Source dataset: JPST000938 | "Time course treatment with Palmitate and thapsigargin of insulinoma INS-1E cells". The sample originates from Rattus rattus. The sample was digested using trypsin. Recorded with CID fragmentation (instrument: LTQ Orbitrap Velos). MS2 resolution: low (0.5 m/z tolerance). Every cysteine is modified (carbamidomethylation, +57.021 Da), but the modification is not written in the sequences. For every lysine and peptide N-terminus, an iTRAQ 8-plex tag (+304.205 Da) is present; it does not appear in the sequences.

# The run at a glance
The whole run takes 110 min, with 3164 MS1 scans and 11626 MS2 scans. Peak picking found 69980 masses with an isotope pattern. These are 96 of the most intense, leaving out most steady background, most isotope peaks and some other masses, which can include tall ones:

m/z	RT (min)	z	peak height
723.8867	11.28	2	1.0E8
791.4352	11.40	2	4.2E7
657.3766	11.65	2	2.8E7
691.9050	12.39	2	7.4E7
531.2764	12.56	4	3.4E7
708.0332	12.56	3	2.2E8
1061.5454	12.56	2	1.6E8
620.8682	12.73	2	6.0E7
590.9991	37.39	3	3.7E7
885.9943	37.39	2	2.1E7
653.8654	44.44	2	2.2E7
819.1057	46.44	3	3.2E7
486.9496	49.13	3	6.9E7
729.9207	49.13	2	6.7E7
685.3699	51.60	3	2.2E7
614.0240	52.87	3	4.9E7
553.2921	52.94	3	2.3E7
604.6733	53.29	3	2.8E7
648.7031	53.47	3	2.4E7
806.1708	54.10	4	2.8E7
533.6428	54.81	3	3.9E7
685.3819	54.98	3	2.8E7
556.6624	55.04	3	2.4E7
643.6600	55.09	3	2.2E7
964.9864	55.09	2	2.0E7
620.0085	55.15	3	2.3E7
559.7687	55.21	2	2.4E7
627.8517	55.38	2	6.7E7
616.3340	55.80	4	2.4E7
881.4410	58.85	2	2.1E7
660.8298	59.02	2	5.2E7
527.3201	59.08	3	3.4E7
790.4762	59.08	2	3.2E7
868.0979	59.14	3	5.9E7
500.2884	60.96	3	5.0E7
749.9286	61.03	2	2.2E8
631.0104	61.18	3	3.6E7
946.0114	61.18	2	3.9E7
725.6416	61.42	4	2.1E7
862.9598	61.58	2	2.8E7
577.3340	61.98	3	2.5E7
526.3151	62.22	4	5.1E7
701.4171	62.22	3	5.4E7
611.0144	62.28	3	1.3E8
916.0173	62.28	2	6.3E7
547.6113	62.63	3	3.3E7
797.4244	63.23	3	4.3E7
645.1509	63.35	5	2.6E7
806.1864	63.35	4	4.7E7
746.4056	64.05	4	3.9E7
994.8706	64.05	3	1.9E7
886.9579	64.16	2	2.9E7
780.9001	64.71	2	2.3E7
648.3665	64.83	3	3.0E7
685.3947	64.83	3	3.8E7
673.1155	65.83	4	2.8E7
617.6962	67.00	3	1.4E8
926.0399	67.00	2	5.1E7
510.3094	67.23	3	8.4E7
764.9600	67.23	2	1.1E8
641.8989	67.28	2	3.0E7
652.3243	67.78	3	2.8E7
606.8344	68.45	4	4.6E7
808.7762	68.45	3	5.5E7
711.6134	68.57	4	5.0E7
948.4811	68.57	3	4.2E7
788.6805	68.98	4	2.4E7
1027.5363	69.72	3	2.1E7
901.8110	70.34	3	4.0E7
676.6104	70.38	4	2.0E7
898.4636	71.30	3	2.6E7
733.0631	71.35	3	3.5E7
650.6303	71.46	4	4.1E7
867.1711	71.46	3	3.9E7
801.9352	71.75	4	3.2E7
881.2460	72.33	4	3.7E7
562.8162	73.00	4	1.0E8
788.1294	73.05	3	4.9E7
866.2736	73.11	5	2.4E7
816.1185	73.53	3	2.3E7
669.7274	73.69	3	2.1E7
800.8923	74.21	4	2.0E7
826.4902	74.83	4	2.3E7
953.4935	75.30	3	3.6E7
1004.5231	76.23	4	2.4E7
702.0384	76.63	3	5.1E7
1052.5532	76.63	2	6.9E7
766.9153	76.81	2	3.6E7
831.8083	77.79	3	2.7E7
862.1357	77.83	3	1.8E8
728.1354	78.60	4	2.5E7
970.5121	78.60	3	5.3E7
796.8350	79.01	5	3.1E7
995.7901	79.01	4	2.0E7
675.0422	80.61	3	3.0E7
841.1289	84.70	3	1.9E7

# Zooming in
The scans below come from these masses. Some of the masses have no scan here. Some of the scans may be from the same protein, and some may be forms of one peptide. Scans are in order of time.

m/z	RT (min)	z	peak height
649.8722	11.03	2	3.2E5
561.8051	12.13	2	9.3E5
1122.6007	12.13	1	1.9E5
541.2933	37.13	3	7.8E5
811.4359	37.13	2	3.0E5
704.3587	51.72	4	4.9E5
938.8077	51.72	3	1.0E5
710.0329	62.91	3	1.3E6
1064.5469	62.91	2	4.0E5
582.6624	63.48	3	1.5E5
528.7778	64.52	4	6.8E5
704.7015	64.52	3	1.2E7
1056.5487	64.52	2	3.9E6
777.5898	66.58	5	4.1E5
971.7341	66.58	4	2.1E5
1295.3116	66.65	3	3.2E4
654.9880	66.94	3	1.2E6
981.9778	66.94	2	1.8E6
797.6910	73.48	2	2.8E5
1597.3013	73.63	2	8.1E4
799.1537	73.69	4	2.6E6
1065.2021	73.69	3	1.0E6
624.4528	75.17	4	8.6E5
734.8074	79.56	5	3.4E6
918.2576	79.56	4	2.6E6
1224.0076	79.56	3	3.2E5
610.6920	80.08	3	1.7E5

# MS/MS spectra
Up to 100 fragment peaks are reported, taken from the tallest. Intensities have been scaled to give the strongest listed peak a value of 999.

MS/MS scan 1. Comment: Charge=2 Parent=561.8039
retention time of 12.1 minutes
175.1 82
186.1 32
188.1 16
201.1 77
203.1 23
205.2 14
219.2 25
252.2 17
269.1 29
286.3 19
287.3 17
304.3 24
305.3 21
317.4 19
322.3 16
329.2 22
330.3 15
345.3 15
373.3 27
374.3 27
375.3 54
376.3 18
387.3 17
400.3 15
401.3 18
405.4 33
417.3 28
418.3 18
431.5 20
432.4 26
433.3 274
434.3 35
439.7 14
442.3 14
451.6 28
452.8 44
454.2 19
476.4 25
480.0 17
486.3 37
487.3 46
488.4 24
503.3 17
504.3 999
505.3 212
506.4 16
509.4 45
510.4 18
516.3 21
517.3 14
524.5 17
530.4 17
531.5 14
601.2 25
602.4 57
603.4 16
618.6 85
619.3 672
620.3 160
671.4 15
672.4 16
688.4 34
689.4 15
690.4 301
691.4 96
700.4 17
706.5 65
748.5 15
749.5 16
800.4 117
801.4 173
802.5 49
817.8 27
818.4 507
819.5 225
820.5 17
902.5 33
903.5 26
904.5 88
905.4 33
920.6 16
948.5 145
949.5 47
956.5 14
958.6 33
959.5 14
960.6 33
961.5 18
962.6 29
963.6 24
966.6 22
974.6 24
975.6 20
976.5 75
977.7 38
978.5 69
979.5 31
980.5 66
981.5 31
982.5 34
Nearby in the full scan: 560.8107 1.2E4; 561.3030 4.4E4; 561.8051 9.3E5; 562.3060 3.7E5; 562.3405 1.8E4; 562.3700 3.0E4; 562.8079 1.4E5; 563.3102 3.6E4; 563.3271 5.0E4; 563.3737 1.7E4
Ranking:
* QADSLER (almost certain)
Source protein: Rab GTPase-binding effector protein 1 (Rabep1, O35550, Rattus norvegicus)
Matched peaks:
| m/z | ion |
|---|---|
| 175.1 | y1 |
| 304.3 | y2 |
| 405.4 | a1 |
| 417.3 | y3 |
| 433.3 | b1 |
| 434.3 | b1 13C |
| 476.4 | a2 |
| 504.3 | y4 |
| 505.3 | y4 13C |
| 619.3 | y5 or b3 |
| 688.4 | b4-H2O |
| 690.4 | y6 |
| 691.4 | y6 13C |
| 706.5 | b4 |
| 801.4 | b5-H2O |
| 948.5 | b6 |
| 949.5 | b6 13C |

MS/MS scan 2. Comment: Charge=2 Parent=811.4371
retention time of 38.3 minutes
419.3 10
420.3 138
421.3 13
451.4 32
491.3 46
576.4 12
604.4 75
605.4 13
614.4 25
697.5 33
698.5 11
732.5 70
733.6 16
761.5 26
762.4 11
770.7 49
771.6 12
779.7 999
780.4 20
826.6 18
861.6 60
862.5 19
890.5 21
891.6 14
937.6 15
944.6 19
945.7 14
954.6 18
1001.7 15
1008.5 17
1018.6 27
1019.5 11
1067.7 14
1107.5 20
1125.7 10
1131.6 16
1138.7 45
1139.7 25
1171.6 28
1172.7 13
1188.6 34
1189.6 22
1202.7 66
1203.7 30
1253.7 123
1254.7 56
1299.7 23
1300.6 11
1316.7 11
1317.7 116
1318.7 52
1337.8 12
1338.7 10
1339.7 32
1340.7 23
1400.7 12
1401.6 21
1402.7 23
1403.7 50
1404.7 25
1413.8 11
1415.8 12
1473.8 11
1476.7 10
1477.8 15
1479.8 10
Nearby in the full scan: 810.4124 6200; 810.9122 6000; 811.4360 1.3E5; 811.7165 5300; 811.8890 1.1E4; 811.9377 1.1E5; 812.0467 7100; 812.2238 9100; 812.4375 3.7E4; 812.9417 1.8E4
Ranking:
* DALQEM[+15.9949]YK (almost certain)
Source protein: 1-acylglycerol-3-phosphate O-acyltransferase 3 (Predicted), isoform CRA_b (Agpat3, A6JK33, Rattus norvegicus)
Matched peaks:
| m/z | ion |
|---|---|
| 420.3 | b1 |
| 421.3 | b1 13C |
| 451.4 | y1 |
| 491.3 | b2 |
| 604.4 | b3 |
| 605.4 | b3 13C |
| 614.4 | y2 |
| 732.5 | b4 |
| 733.6 | b4 13C |
| 761.5 | y3 |
| 762.4 | y3 13C |
| 861.6 | b5 |
| 862.5 | b5 13C |
| 890.5 | y4 |
| 891.6 | y4 13C |
| 1018.6 | y5 |
| 1019.5 | y5 13C |
| 1171.6 | b7 |
| 1172.7 | b7 13C |
| 1202.7 | y7 |
| 1203.7 | y7 13C |

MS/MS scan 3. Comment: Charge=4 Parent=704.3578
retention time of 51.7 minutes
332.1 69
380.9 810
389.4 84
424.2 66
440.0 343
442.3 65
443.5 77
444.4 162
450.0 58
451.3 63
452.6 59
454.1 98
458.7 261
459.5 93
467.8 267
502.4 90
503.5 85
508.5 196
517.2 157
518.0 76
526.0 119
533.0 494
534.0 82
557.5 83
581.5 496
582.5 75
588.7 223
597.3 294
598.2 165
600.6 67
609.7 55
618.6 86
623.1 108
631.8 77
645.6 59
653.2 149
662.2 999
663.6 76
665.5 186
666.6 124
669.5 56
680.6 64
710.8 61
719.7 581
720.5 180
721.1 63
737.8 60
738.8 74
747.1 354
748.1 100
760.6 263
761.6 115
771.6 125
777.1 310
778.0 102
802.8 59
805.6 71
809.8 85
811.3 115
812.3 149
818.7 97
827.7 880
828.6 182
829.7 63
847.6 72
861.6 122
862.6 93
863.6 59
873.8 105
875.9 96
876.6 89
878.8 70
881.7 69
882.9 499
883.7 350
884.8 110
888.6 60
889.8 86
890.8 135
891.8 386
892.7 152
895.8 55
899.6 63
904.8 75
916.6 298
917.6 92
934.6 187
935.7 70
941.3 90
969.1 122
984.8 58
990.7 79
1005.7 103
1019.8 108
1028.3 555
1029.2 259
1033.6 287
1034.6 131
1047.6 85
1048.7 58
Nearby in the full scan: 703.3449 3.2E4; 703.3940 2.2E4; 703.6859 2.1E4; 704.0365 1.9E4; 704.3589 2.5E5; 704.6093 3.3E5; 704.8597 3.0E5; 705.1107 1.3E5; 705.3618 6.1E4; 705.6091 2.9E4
Ranking:
* RIADSSVQTDDEEGEGRYLLTR (almost certain)
Source protein: Protein bassoon (Bsn, O88778, Rattus norvegicus)
Matched peaks:
| m/z | ion |
|---|---|
| 380.9 | b4++ |
| 389.4 | y3 |
| 440.0 | y7++ |
| 467.8 | b6++ |
| 502.4 | y4 |
| 533.0 | y9++ |
| 557.5 | b2-NH3 |
| 581.5 | b8++ |
| 645.6 | b3 |
| 662.2 | y11++ |
| 665.5 | y5 |
| 719.7 | y12++ |
| 747.1 | b11++ |
| 760.6 | b4 |
| 761.6 | b4 13C |
| 777.1 | y13++ |
| 827.7 | y14++ |
| 847.6 | b5 |
| 861.6 | y7-NH3 |
| 878.8 | y7 |
| 891.8 | y15++ |
| 904.8 | b14++ |
| 916.6 | b6-H2O |
| 917.6 | b6-H2O 13C |
| 934.6 | b6 |
| 935.7 | b6 13C |
| 941.3 | y16++ |
| 969.1 | b15++ |
| 984.8 | y17++ |
| 990.7 | y8-NH3 |
| 1028.3 | y18++ |
| 1033.6 | b7 |
| 1034.6 | b7 13C |
| 1047.6 | y9-NH3 |
| 1048.7 | y9-NH3 13C |

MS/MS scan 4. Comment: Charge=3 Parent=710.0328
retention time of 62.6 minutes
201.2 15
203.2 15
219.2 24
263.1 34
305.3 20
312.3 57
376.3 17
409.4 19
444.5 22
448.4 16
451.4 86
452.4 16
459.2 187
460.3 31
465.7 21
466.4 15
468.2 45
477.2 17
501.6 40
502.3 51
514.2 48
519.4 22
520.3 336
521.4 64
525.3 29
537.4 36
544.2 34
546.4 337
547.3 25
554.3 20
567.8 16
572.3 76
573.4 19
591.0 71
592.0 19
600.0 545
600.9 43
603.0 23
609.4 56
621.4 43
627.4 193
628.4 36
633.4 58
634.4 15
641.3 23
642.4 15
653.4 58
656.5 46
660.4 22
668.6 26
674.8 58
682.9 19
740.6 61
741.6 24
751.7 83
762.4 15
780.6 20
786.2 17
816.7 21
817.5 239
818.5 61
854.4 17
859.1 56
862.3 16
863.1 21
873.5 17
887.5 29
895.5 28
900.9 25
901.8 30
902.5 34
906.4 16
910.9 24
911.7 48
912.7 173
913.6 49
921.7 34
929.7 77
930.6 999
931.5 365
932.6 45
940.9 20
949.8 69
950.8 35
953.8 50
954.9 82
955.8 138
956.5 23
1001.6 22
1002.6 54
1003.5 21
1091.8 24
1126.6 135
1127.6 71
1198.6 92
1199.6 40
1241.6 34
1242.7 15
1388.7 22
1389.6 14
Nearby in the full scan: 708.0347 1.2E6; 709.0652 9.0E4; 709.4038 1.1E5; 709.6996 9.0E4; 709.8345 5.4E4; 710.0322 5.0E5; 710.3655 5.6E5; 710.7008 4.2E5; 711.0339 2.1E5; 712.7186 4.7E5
Ranking:
* YGYEIPVDM[+31.9898]LCK (highly likely)
Source protein: Proteasome subunit alpha type-6 (Psma6, P60901, Rattus norvegicus)
Matched peaks:
| m/z | ion |
|---|---|
| 451.4 | y1 |
| 452.4 | y1 13C |
| 525.3 | b2 |
| 600.0 | y7++ |
| 621.4 | b8++ |
| 656.5 | y8++ |
| 660.4 | a3 |
| 817.5 | b4 |
| 818.5 | b4 13C |
| 887.5 | y4 |
| 930.6 | b5 |
| 931.5 | b5 13C |
| 1002.6 | y5 |
| 1003.5 | y5 13C |
| 1126.6 | b7 |
| 1127.6 | b7 13C |
| 1198.6 | y7 |
| 1199.6 | y7 13C |
| 1241.6 | b8 |
| 1242.7 | b8 13C |

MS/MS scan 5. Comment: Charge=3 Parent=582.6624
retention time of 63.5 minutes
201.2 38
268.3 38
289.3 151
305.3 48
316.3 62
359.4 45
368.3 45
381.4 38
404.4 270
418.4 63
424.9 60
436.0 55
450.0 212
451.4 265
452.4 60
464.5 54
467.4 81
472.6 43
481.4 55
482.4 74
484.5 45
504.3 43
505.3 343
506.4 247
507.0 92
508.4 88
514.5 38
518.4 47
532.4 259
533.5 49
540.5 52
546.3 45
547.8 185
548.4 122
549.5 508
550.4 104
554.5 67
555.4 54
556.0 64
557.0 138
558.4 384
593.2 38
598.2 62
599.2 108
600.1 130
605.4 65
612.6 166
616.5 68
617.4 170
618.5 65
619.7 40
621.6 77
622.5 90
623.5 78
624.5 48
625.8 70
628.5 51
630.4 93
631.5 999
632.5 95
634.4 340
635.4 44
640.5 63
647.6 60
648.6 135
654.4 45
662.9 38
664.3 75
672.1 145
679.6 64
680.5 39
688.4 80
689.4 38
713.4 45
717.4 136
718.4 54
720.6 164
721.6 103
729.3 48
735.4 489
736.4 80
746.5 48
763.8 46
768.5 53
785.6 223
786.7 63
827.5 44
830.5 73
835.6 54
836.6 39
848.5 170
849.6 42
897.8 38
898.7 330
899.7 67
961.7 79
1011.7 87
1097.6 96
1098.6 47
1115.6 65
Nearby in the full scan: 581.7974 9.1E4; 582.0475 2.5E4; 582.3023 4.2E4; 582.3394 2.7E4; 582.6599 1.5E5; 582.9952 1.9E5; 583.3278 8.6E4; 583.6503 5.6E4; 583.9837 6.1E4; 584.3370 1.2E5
Ranking:
* VQVPGLLTETDNR (almost certain)
Source protein: Bromodomain adjacent to zinc finger domain, 2A (Baz2a, A0ABK0LBX1, Rattus norvegicus)
Matched peaks:
| m/z | ion |
|---|---|
| 289.3 | y2 |
| 368.3 | y6++ |
| 404.4 | b1 or y3 |
| 424.9 | y7++ |
| 450.0 | b6++ |
| 481.4 | y8++ |
| 505.3 | y4 |
| 532.4 | b2 |
| 533.5 | b2 13C |
| 549.5 | y10-H2O++ |
| 557.0 | b8++ |
| 558.4 | y10++ |
| 612.6 | b9-H2O++ |
| 617.4 | y5-NH3 |
| 618.5 | y5-NH3 13C |
| 631.5 | b3 |
| 632.5 | b3 13C |
| 634.4 | y5 |
| 635.4 | y5 13C |
| 672.1 | y12++ or b10++ |
| 717.4 | y6-H2O |
| 720.6 | b11-H2O++ |
| 735.4 | y6 |
| 736.4 | y6 13C |
| 785.6 | b5 |
| 848.5 | y7 |
| 849.6 | y7 13C |
| 898.7 | b6 |
| 899.7 | b6 13C |
| 961.7 | y8 |
| 1011.7 | b7 |
| 1097.6 | y10-H2O |
| 1115.6 | y10 |

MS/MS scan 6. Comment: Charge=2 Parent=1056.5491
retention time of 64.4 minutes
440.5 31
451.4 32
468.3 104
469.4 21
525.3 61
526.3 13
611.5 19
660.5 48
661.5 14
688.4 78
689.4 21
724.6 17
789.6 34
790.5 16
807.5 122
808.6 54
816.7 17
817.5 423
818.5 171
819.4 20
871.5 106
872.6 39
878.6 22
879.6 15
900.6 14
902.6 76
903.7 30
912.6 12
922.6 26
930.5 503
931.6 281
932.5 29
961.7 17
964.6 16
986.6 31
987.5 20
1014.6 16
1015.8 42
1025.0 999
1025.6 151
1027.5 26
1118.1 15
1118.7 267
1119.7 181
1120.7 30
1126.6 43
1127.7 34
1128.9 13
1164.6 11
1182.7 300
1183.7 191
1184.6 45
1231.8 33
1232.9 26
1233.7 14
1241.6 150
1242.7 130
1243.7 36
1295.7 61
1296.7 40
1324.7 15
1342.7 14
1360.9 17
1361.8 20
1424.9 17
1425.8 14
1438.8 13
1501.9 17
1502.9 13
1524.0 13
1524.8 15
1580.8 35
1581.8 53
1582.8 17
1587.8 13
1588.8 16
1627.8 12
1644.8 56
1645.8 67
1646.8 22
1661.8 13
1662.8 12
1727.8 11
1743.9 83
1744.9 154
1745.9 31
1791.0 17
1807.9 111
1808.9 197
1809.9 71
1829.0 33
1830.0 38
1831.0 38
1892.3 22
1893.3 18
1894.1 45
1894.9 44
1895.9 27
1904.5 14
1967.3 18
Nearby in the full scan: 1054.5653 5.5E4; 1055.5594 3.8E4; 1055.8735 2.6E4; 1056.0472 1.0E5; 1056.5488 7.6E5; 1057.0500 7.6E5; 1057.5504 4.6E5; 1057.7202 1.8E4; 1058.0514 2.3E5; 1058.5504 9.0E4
Compared with scan 4, this peptide measures about 15.99 Da lighter. The peaks in common include that scan's b2, b4, b5, b7, b8 and y1. Moved by the same mass: scan 4's y4 to 871.5, y5 to 986.6, y7 to 1182.7.
Ranking:
* YGYEIPVDM[+15.9949]LCK (almost certain)
Source protein: Proteasome subunit alpha type-6 (Psma6, P60901, Rattus norvegicus)
Matched peaks:
| m/z | ion |
|---|---|
| 451.4 | y1 |
| 468.3 | b1 |
| 469.4 | b1 13C |
| 525.3 | b2 |
| 526.3 | b2 13C |
| 660.5 | a3 |
| 688.4 | b3 |
| 689.4 | b3 13C |
| 789.6 | a4 |
| 817.5 | b4 |
| 818.5 | b4 13C |
| 871.5 | y4 |
| 872.6 | y4 13C |
| 902.6 | a5 |
| 930.5 | b5 |
| 931.6 | b5 13C |
| 986.6 | y5 |
| 987.5 | y5 13C |
| 1027.5 | b6 |
| 1126.6 | b7 |
| 1127.7 | b7 13C |
| 1182.7 | y7 |
| 1183.7 | y7 13C |
| 1241.6 | b8 |
| 1242.7 | b8 13C |
| 1295.7 | y8 |
| 1296.7 | y8 13C |
| 1661.8 | b11 |
| 1662.8 | b11 13C |

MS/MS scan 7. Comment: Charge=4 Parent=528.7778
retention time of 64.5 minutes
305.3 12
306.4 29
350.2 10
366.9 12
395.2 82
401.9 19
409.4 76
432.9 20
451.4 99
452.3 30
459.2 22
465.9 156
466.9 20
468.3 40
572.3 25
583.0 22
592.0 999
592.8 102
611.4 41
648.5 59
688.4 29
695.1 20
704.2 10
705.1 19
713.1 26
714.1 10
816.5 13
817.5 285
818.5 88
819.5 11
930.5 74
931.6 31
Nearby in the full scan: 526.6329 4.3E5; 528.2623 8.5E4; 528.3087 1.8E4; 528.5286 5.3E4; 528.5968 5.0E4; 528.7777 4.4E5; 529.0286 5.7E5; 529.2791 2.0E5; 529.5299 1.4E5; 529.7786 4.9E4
Same neutral mass as scan 6, at another charge and at about the same time. Shared peaks include scan 6's b1, b3, b4, b5 and y1.
Ranking:
* YGYEIPVDM[+15.9949]LCK (almost certain)
Source protein: Proteasome subunit alpha type-6 (Psma6, P60901, Rattus norvegicus)
Matched peaks:
| m/z | ion |
|---|---|
| 306.4 | y2++ |
| 451.4 | y1 |
| 452.3 | y1 13C |
| 465.9 | b5++ |
| 468.3 | b1 |
| 583.0 | y7-H2O++ |
| 592.0 | y7++ |
| 611.4 | y2 |
| 648.5 | y8++ |
| 688.4 | b3 |
| 713.1 | y9++ |
| 817.5 | b4 |
| 818.5 | b4 13C |
| 930.5 | b5 |
| 931.6 | b5 13C |

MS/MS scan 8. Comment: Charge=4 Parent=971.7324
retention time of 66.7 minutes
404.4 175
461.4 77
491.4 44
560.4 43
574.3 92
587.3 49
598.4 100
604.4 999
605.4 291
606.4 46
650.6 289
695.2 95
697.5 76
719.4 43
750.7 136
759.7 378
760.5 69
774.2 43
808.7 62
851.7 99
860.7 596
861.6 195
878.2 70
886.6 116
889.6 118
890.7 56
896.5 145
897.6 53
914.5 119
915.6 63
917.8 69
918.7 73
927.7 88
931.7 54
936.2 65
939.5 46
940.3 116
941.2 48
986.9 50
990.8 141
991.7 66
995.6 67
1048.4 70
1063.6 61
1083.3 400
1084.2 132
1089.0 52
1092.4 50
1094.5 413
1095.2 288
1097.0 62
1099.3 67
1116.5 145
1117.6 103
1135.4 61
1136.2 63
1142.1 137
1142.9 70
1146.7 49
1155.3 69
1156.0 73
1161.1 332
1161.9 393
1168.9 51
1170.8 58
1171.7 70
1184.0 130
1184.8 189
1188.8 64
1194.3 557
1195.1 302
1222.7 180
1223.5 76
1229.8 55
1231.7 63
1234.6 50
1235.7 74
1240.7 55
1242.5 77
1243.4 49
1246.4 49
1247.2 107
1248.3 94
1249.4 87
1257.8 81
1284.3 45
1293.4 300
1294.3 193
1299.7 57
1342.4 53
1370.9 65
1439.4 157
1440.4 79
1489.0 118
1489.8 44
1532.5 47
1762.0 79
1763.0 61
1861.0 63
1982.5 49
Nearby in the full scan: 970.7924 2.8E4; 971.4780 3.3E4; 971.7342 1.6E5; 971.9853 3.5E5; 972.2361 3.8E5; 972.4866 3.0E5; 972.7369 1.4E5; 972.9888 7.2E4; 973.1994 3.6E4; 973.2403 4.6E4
Ranking:
* VGHVTERTDASSASSFLDSDELERTGIDLGTTGR (almost certain)
Source protein: RNA-binding protein 39 (Rbm39, Q5BJP4, Rattus norvegicus)
Matched peaks:
| m/z | ion |
|---|---|
| 404.4 | b1 |
| 461.4 | b2 |
| 491.4 | y5 |
| 587.3 | y6-NH3 |
| 598.4 | b3 |
| 604.4 | y6 |
| 605.4 | y6 13C |
| 650.6 | b9++ |
| 695.2 | y13++ |
| 697.5 | b4 |
| 719.4 | y7 |
| 759.7 | y14++ |
| 860.7 | y16++ |
| 889.6 | y9 |
| 890.7 | y9 13C |
| 927.7 | b6 |
| 990.8 | y10 |
| 991.7 | y10 13C |
| 1083.3 | b18++ |
| 1094.5 | b28+++ |
| 1135.4 | y21++ |
| 1142.1 | y32+++ |
| 1146.7 | y11 |
| 1161.1 | y33+++ |
| 1161.9 | y22-H2O++ |
| 1170.8 | y22++ |
| 1184.0 | b20++ |
| 1257.8 | y24++ or y12-H2O |
| 1293.4 | y25++ |
| 1299.7 | b9 |

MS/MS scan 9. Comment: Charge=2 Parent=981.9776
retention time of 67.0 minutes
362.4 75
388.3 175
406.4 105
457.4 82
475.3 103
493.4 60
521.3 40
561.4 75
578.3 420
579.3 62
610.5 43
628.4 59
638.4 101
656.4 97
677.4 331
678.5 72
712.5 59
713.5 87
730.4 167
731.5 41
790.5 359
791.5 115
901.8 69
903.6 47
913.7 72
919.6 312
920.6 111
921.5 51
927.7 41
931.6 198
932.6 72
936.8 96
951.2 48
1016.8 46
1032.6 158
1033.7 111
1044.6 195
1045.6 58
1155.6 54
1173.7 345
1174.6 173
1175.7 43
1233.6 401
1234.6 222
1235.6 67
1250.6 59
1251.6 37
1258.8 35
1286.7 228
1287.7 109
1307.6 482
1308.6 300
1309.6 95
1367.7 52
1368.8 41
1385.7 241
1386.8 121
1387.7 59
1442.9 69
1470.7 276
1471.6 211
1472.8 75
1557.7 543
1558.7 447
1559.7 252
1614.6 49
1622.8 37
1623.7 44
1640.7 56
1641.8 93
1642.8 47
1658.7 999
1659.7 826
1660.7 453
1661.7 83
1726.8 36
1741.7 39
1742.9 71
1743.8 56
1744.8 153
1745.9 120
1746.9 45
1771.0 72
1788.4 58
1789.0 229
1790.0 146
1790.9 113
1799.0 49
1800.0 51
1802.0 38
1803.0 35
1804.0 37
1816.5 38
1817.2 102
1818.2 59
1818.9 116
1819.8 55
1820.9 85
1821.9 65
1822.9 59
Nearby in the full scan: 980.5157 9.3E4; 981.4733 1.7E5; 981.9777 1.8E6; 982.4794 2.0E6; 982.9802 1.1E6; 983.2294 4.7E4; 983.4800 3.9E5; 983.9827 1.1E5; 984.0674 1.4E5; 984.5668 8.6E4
Ranking:
* TSYGW[+31.9898]IEIVGCADR (highly likely)
Source protein: Glycine--tRNA ligase (Gars1, Q5I0G4, Rattus norvegicus)
Matched peaks:
| m/z | ion |
|---|---|
| 406.4 | b1 |
| 475.3 | b2-H2O |
| 493.4 | b2 |
| 521.3 | y4 |
| 578.3 | y5 |
| 579.3 | y5 13C |
| 628.4 | a3 |
| 638.4 | b3-H2O |
| 656.4 | b3 |
| 677.4 | y6 |
| 678.5 | y6 13C |
| 713.5 | b4 |
| 790.5 | y7 |
| 791.5 | y7 13C |
| 903.6 | a5 |
| 919.6 | y8 |
| 920.6 | y8 13C |
| 931.6 | b5 |
| 932.6 | b5 13C |
| 1032.6 | y9 |
| 1033.7 | y9 13C |
| 1044.6 | b6 |
| 1045.6 | b6 13C |
| 1155.6 | b7-H2O |
| 1173.7 | b7 |
| 1174.6 | b7 13C |
| 1233.6 | y10-NH3 |
| 1234.6 | y10-NH3 13C |
| 1250.6 | y10 |
| 1251.6 | y10 13C |
| 1286.7 | b8 |
| 1287.7 | b8 13C |
| 1307.6 | y11 |
| 1308.6 | y11 13C |
| 1367.7 | b9-H2O |
| 1385.7 | b9 |
| 1386.8 | b9 13C |
| 1442.9 | b10 |
| 1470.7 | y12 |
| 1471.6 | y12 13C |
| 1557.7 | y13 |
| 1558.7 | y13 13C |
| 1771.0 | b13-H2O |
| 1789.0 | b13 |
| 1790.0 | b13 13C |

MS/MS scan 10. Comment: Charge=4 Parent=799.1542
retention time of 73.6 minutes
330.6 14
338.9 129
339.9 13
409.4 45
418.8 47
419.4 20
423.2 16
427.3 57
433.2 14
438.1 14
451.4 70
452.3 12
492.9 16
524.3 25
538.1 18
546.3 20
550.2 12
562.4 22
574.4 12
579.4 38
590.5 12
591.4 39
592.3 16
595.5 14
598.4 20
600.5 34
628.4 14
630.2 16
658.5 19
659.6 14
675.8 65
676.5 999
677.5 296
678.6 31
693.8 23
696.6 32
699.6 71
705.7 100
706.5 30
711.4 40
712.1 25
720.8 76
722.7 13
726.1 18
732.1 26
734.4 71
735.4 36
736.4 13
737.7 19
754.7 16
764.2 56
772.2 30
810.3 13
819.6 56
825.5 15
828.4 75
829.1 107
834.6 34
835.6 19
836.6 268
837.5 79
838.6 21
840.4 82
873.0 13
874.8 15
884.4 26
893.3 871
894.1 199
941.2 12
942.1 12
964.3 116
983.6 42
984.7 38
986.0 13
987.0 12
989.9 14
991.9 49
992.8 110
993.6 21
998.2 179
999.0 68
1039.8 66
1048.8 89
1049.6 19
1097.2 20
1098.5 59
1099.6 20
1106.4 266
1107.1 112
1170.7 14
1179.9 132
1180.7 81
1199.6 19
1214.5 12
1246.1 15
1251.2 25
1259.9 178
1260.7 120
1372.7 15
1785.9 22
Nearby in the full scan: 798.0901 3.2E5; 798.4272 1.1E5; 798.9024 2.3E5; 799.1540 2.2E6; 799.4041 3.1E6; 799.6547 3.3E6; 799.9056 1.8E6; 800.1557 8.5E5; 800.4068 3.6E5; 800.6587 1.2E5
Ranking:
* VSVFHLSDSYSEEPLTDFCPQK (almost certain)
Source protein: Protein RRP5 homolog (Pdcd11, D3ZNI3, Rattus norvegicus)
Matched peaks:
| m/z | ion |
|---|---|
| 338.9 | y3++ |
| 418.8 | y4++ |
| 451.4 | y1 |
| 452.3 | y1 13C |
| 579.4 | y2 |
| 600.5 | y7++ |
| 676.5 | y3 |
| 677.5 | y3 13C |
| 705.7 | y9++ |
| 764.2 | b11++ |
| 828.4 | b12++ |
| 834.6 | y11++ |
| 836.6 | y4 |
| 837.5 | y4 13C |
| 893.3 | b13++ |
| 983.6 | y5 |
| 998.2 | b15++ |
| 1039.8 | b16-H2O++ |
| 1048.8 | b16++ |
| 1098.5 | y6 |
| 1099.6 | y6 13C |
| 1106.4 | b17++ |
| 1179.9 | b18++ |
| 1259.9 | b19++ |

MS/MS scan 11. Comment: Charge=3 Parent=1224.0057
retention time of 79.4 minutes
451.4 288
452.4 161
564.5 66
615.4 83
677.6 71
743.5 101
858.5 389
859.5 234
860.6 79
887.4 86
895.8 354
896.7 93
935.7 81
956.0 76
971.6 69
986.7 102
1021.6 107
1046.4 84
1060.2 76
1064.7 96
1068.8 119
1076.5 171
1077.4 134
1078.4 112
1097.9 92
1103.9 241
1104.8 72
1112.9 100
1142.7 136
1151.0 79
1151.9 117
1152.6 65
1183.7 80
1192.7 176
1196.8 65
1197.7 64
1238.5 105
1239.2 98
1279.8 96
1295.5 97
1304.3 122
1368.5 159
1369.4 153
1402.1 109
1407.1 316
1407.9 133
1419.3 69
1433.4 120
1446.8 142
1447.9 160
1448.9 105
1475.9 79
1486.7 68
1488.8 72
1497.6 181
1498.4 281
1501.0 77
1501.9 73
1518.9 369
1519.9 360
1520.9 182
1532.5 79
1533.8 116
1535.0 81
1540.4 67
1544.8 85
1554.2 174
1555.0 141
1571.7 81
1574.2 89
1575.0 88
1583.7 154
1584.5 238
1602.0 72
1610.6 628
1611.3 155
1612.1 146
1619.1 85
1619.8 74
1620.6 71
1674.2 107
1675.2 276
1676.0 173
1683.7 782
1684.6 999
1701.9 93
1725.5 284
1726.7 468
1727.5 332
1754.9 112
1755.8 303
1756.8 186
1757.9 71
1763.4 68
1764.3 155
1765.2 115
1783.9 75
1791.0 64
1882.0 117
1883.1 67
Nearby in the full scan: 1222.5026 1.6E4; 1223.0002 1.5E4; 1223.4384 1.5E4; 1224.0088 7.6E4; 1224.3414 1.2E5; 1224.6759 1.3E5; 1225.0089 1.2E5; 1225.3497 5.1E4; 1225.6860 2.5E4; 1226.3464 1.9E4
Ranking:
* FYQDLKDRDVTFSPATIEEELIK (almost certain)
Source protein: Mesencephalic astrocyte-derived neurotrophic factor (Manf, P0C5H9, Rattus norvegicus)
Matched peaks:
| m/z | ion |
|---|---|
| 451.4 | y1 |
| 564.5 | y2 |
| 615.4 | b2 |
| 677.6 | y3 |
| 743.5 | b3 |
| 858.5 | b4 |
| 859.5 | b4 13C |
| 895.8 | b9++ |
| 935.7 | y5 |
| 971.6 | b5 |
| 986.7 | b11-H2O++ |
| 1060.2 | b12-H2O++ |
| 1064.7 | y6 |
| 1076.5 | y16++ |
| 1103.9 | b13-H2O++ |
| 1112.9 | b13++ |
| 1196.8 | b15++ |
| 1368.5 | b18++ |
| 1407.1 | y19++ |
| 1446.8 | y10 |
| 1447.9 | y10 13C |
| 1497.6 | b20++ |
| 1501.0 | b7-H2O |
| 1518.9 | b7 |
| 1519.9 | b7 13C |
| 1533.8 | y11 |
| 1554.2 | b21++ |
| 1675.2 | b8 |

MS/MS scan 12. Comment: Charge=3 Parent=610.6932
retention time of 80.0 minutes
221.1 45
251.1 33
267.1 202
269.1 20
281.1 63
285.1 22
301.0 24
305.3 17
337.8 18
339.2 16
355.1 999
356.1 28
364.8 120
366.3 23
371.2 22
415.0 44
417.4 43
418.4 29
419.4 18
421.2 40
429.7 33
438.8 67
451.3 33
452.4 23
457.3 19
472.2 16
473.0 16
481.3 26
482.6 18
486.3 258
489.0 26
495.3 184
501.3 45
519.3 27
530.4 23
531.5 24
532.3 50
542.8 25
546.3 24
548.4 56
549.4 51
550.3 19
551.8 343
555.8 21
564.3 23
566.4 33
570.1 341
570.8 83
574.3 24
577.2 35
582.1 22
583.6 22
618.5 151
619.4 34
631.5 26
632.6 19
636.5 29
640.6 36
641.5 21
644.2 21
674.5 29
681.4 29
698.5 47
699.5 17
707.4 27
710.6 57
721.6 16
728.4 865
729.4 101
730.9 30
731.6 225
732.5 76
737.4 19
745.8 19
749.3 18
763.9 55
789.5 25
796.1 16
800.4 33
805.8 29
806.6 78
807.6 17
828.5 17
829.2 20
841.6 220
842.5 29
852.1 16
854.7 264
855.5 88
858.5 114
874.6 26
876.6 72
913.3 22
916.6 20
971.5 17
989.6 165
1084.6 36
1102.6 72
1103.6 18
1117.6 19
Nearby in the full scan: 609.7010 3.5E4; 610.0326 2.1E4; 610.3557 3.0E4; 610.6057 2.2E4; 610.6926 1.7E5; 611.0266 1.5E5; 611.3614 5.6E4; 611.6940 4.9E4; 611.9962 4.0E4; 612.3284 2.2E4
Ranking:
* NLAADSLLPTLLER (almost certain)
Source protein: Dedicator of cytokinesis 6 (Dock6, A0A8I6ANH8, Rattus norvegicus)
Matched peaks:
| m/z | ion |
|---|---|
| 364.8 | y6++ |
| 421.2 | y7++ |
| 486.3 | b7-H2O++ |
| 495.3 | b7++ |
| 530.4 | y4 |
| 532.3 | b2 |
| 551.8 | b8++ |
| 674.5 | b4 |
| 707.4 | b11++ |
| 728.4 | y6 |
| 729.4 | y6 13C |
| 789.5 | b5 |
| 841.6 | y7 |
| 842.5 | y7 13C |
| 858.5 | b6-H2O |
| 876.6 | b6 |
| 989.6 | b7 |
| 1084.6 | b8-H2O |
| 1102.6 | b8 |
| 1103.6 | b8 13C |

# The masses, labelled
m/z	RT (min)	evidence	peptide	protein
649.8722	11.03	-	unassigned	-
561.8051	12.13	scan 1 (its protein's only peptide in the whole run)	QADSLER	Rabep1 (rests on one peptide)
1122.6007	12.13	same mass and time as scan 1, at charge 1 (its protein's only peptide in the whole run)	QADSLER	Rabep1 (rests on one peptide)
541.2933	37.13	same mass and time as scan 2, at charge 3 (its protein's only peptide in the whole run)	DALQEM[+15.9949]YK	Agpat3 (rests on one peptide)
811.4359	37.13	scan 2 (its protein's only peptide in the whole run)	DALQEM[+15.9949]YK	Agpat3 (rests on one peptide)
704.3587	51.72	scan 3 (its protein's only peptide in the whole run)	RIADSSVQTDDEEGEGRYLLTR	Bsn (rests on one peptide)
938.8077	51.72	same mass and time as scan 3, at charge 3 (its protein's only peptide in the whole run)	RIADSSVQTDDEEGEGRYLLTR	Bsn (rests on one peptide)
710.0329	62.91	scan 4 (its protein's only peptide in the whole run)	YGYEIPVDM[+31.9898]LCK	Psma6 (rests on one peptide)
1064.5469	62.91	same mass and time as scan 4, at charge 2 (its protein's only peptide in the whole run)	YGYEIPVDM[+31.9898]LCK	Psma6 (rests on one peptide)
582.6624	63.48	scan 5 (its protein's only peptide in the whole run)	VQVPGLLTETDNR	Baz2a (rests on one peptide)
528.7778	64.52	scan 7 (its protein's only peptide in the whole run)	YGYEIPVDM[+15.9949]LCK	Psma6 (rests on one peptide)
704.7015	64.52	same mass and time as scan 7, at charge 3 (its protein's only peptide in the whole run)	YGYEIPVDM[+15.9949]LCK	Psma6 (rests on one peptide)
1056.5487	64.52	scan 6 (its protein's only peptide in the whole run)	YGYEIPVDM[+15.9949]LCK	Psma6 (rests on one peptide)
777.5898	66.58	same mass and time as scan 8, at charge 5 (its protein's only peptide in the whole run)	VGHVTERTDASSASSFLDSDELERTGIDLGTTGR	Rbm39 (rests on one peptide)
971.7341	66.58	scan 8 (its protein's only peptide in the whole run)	VGHVTERTDASSASSFLDSDELERTGIDLGTTGR	Rbm39 (rests on one peptide)
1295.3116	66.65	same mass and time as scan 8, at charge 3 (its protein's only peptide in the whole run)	VGHVTERTDASSASSFLDSDELERTGIDLGTTGR	Rbm39 (rests on one peptide)
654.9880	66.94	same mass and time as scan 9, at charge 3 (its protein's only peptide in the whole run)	TSYGW[+31.9898]IEIVGCADR	Gars1 (rests on one peptide)
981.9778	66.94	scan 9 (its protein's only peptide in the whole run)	TSYGW[+31.9898]IEIVGCADR	Gars1 (rests on one peptide)
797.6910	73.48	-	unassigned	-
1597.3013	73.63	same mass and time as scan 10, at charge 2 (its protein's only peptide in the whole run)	VSVFHLSDSYSEEPLTDFCPQK	Pdcd11 (rests on one peptide)
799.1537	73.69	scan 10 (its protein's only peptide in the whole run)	VSVFHLSDSYSEEPLTDFCPQK	Pdcd11 (rests on one peptide)
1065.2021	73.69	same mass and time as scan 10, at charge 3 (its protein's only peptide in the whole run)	VSVFHLSDSYSEEPLTDFCPQK	Pdcd11 (rests on one peptide)
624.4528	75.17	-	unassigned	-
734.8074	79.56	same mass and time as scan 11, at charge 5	FYQDLKDRDVTFSPATIEEELIK	Manf
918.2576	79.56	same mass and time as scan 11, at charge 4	FYQDLKDRDVTFSPATIEEELIK	Manf
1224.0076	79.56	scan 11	FYQDLKDRDVTFSPATIEEELIK	Manf
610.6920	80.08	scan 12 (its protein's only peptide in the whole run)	NLAADSLLPTLLER	Dock6 (rests on one peptide)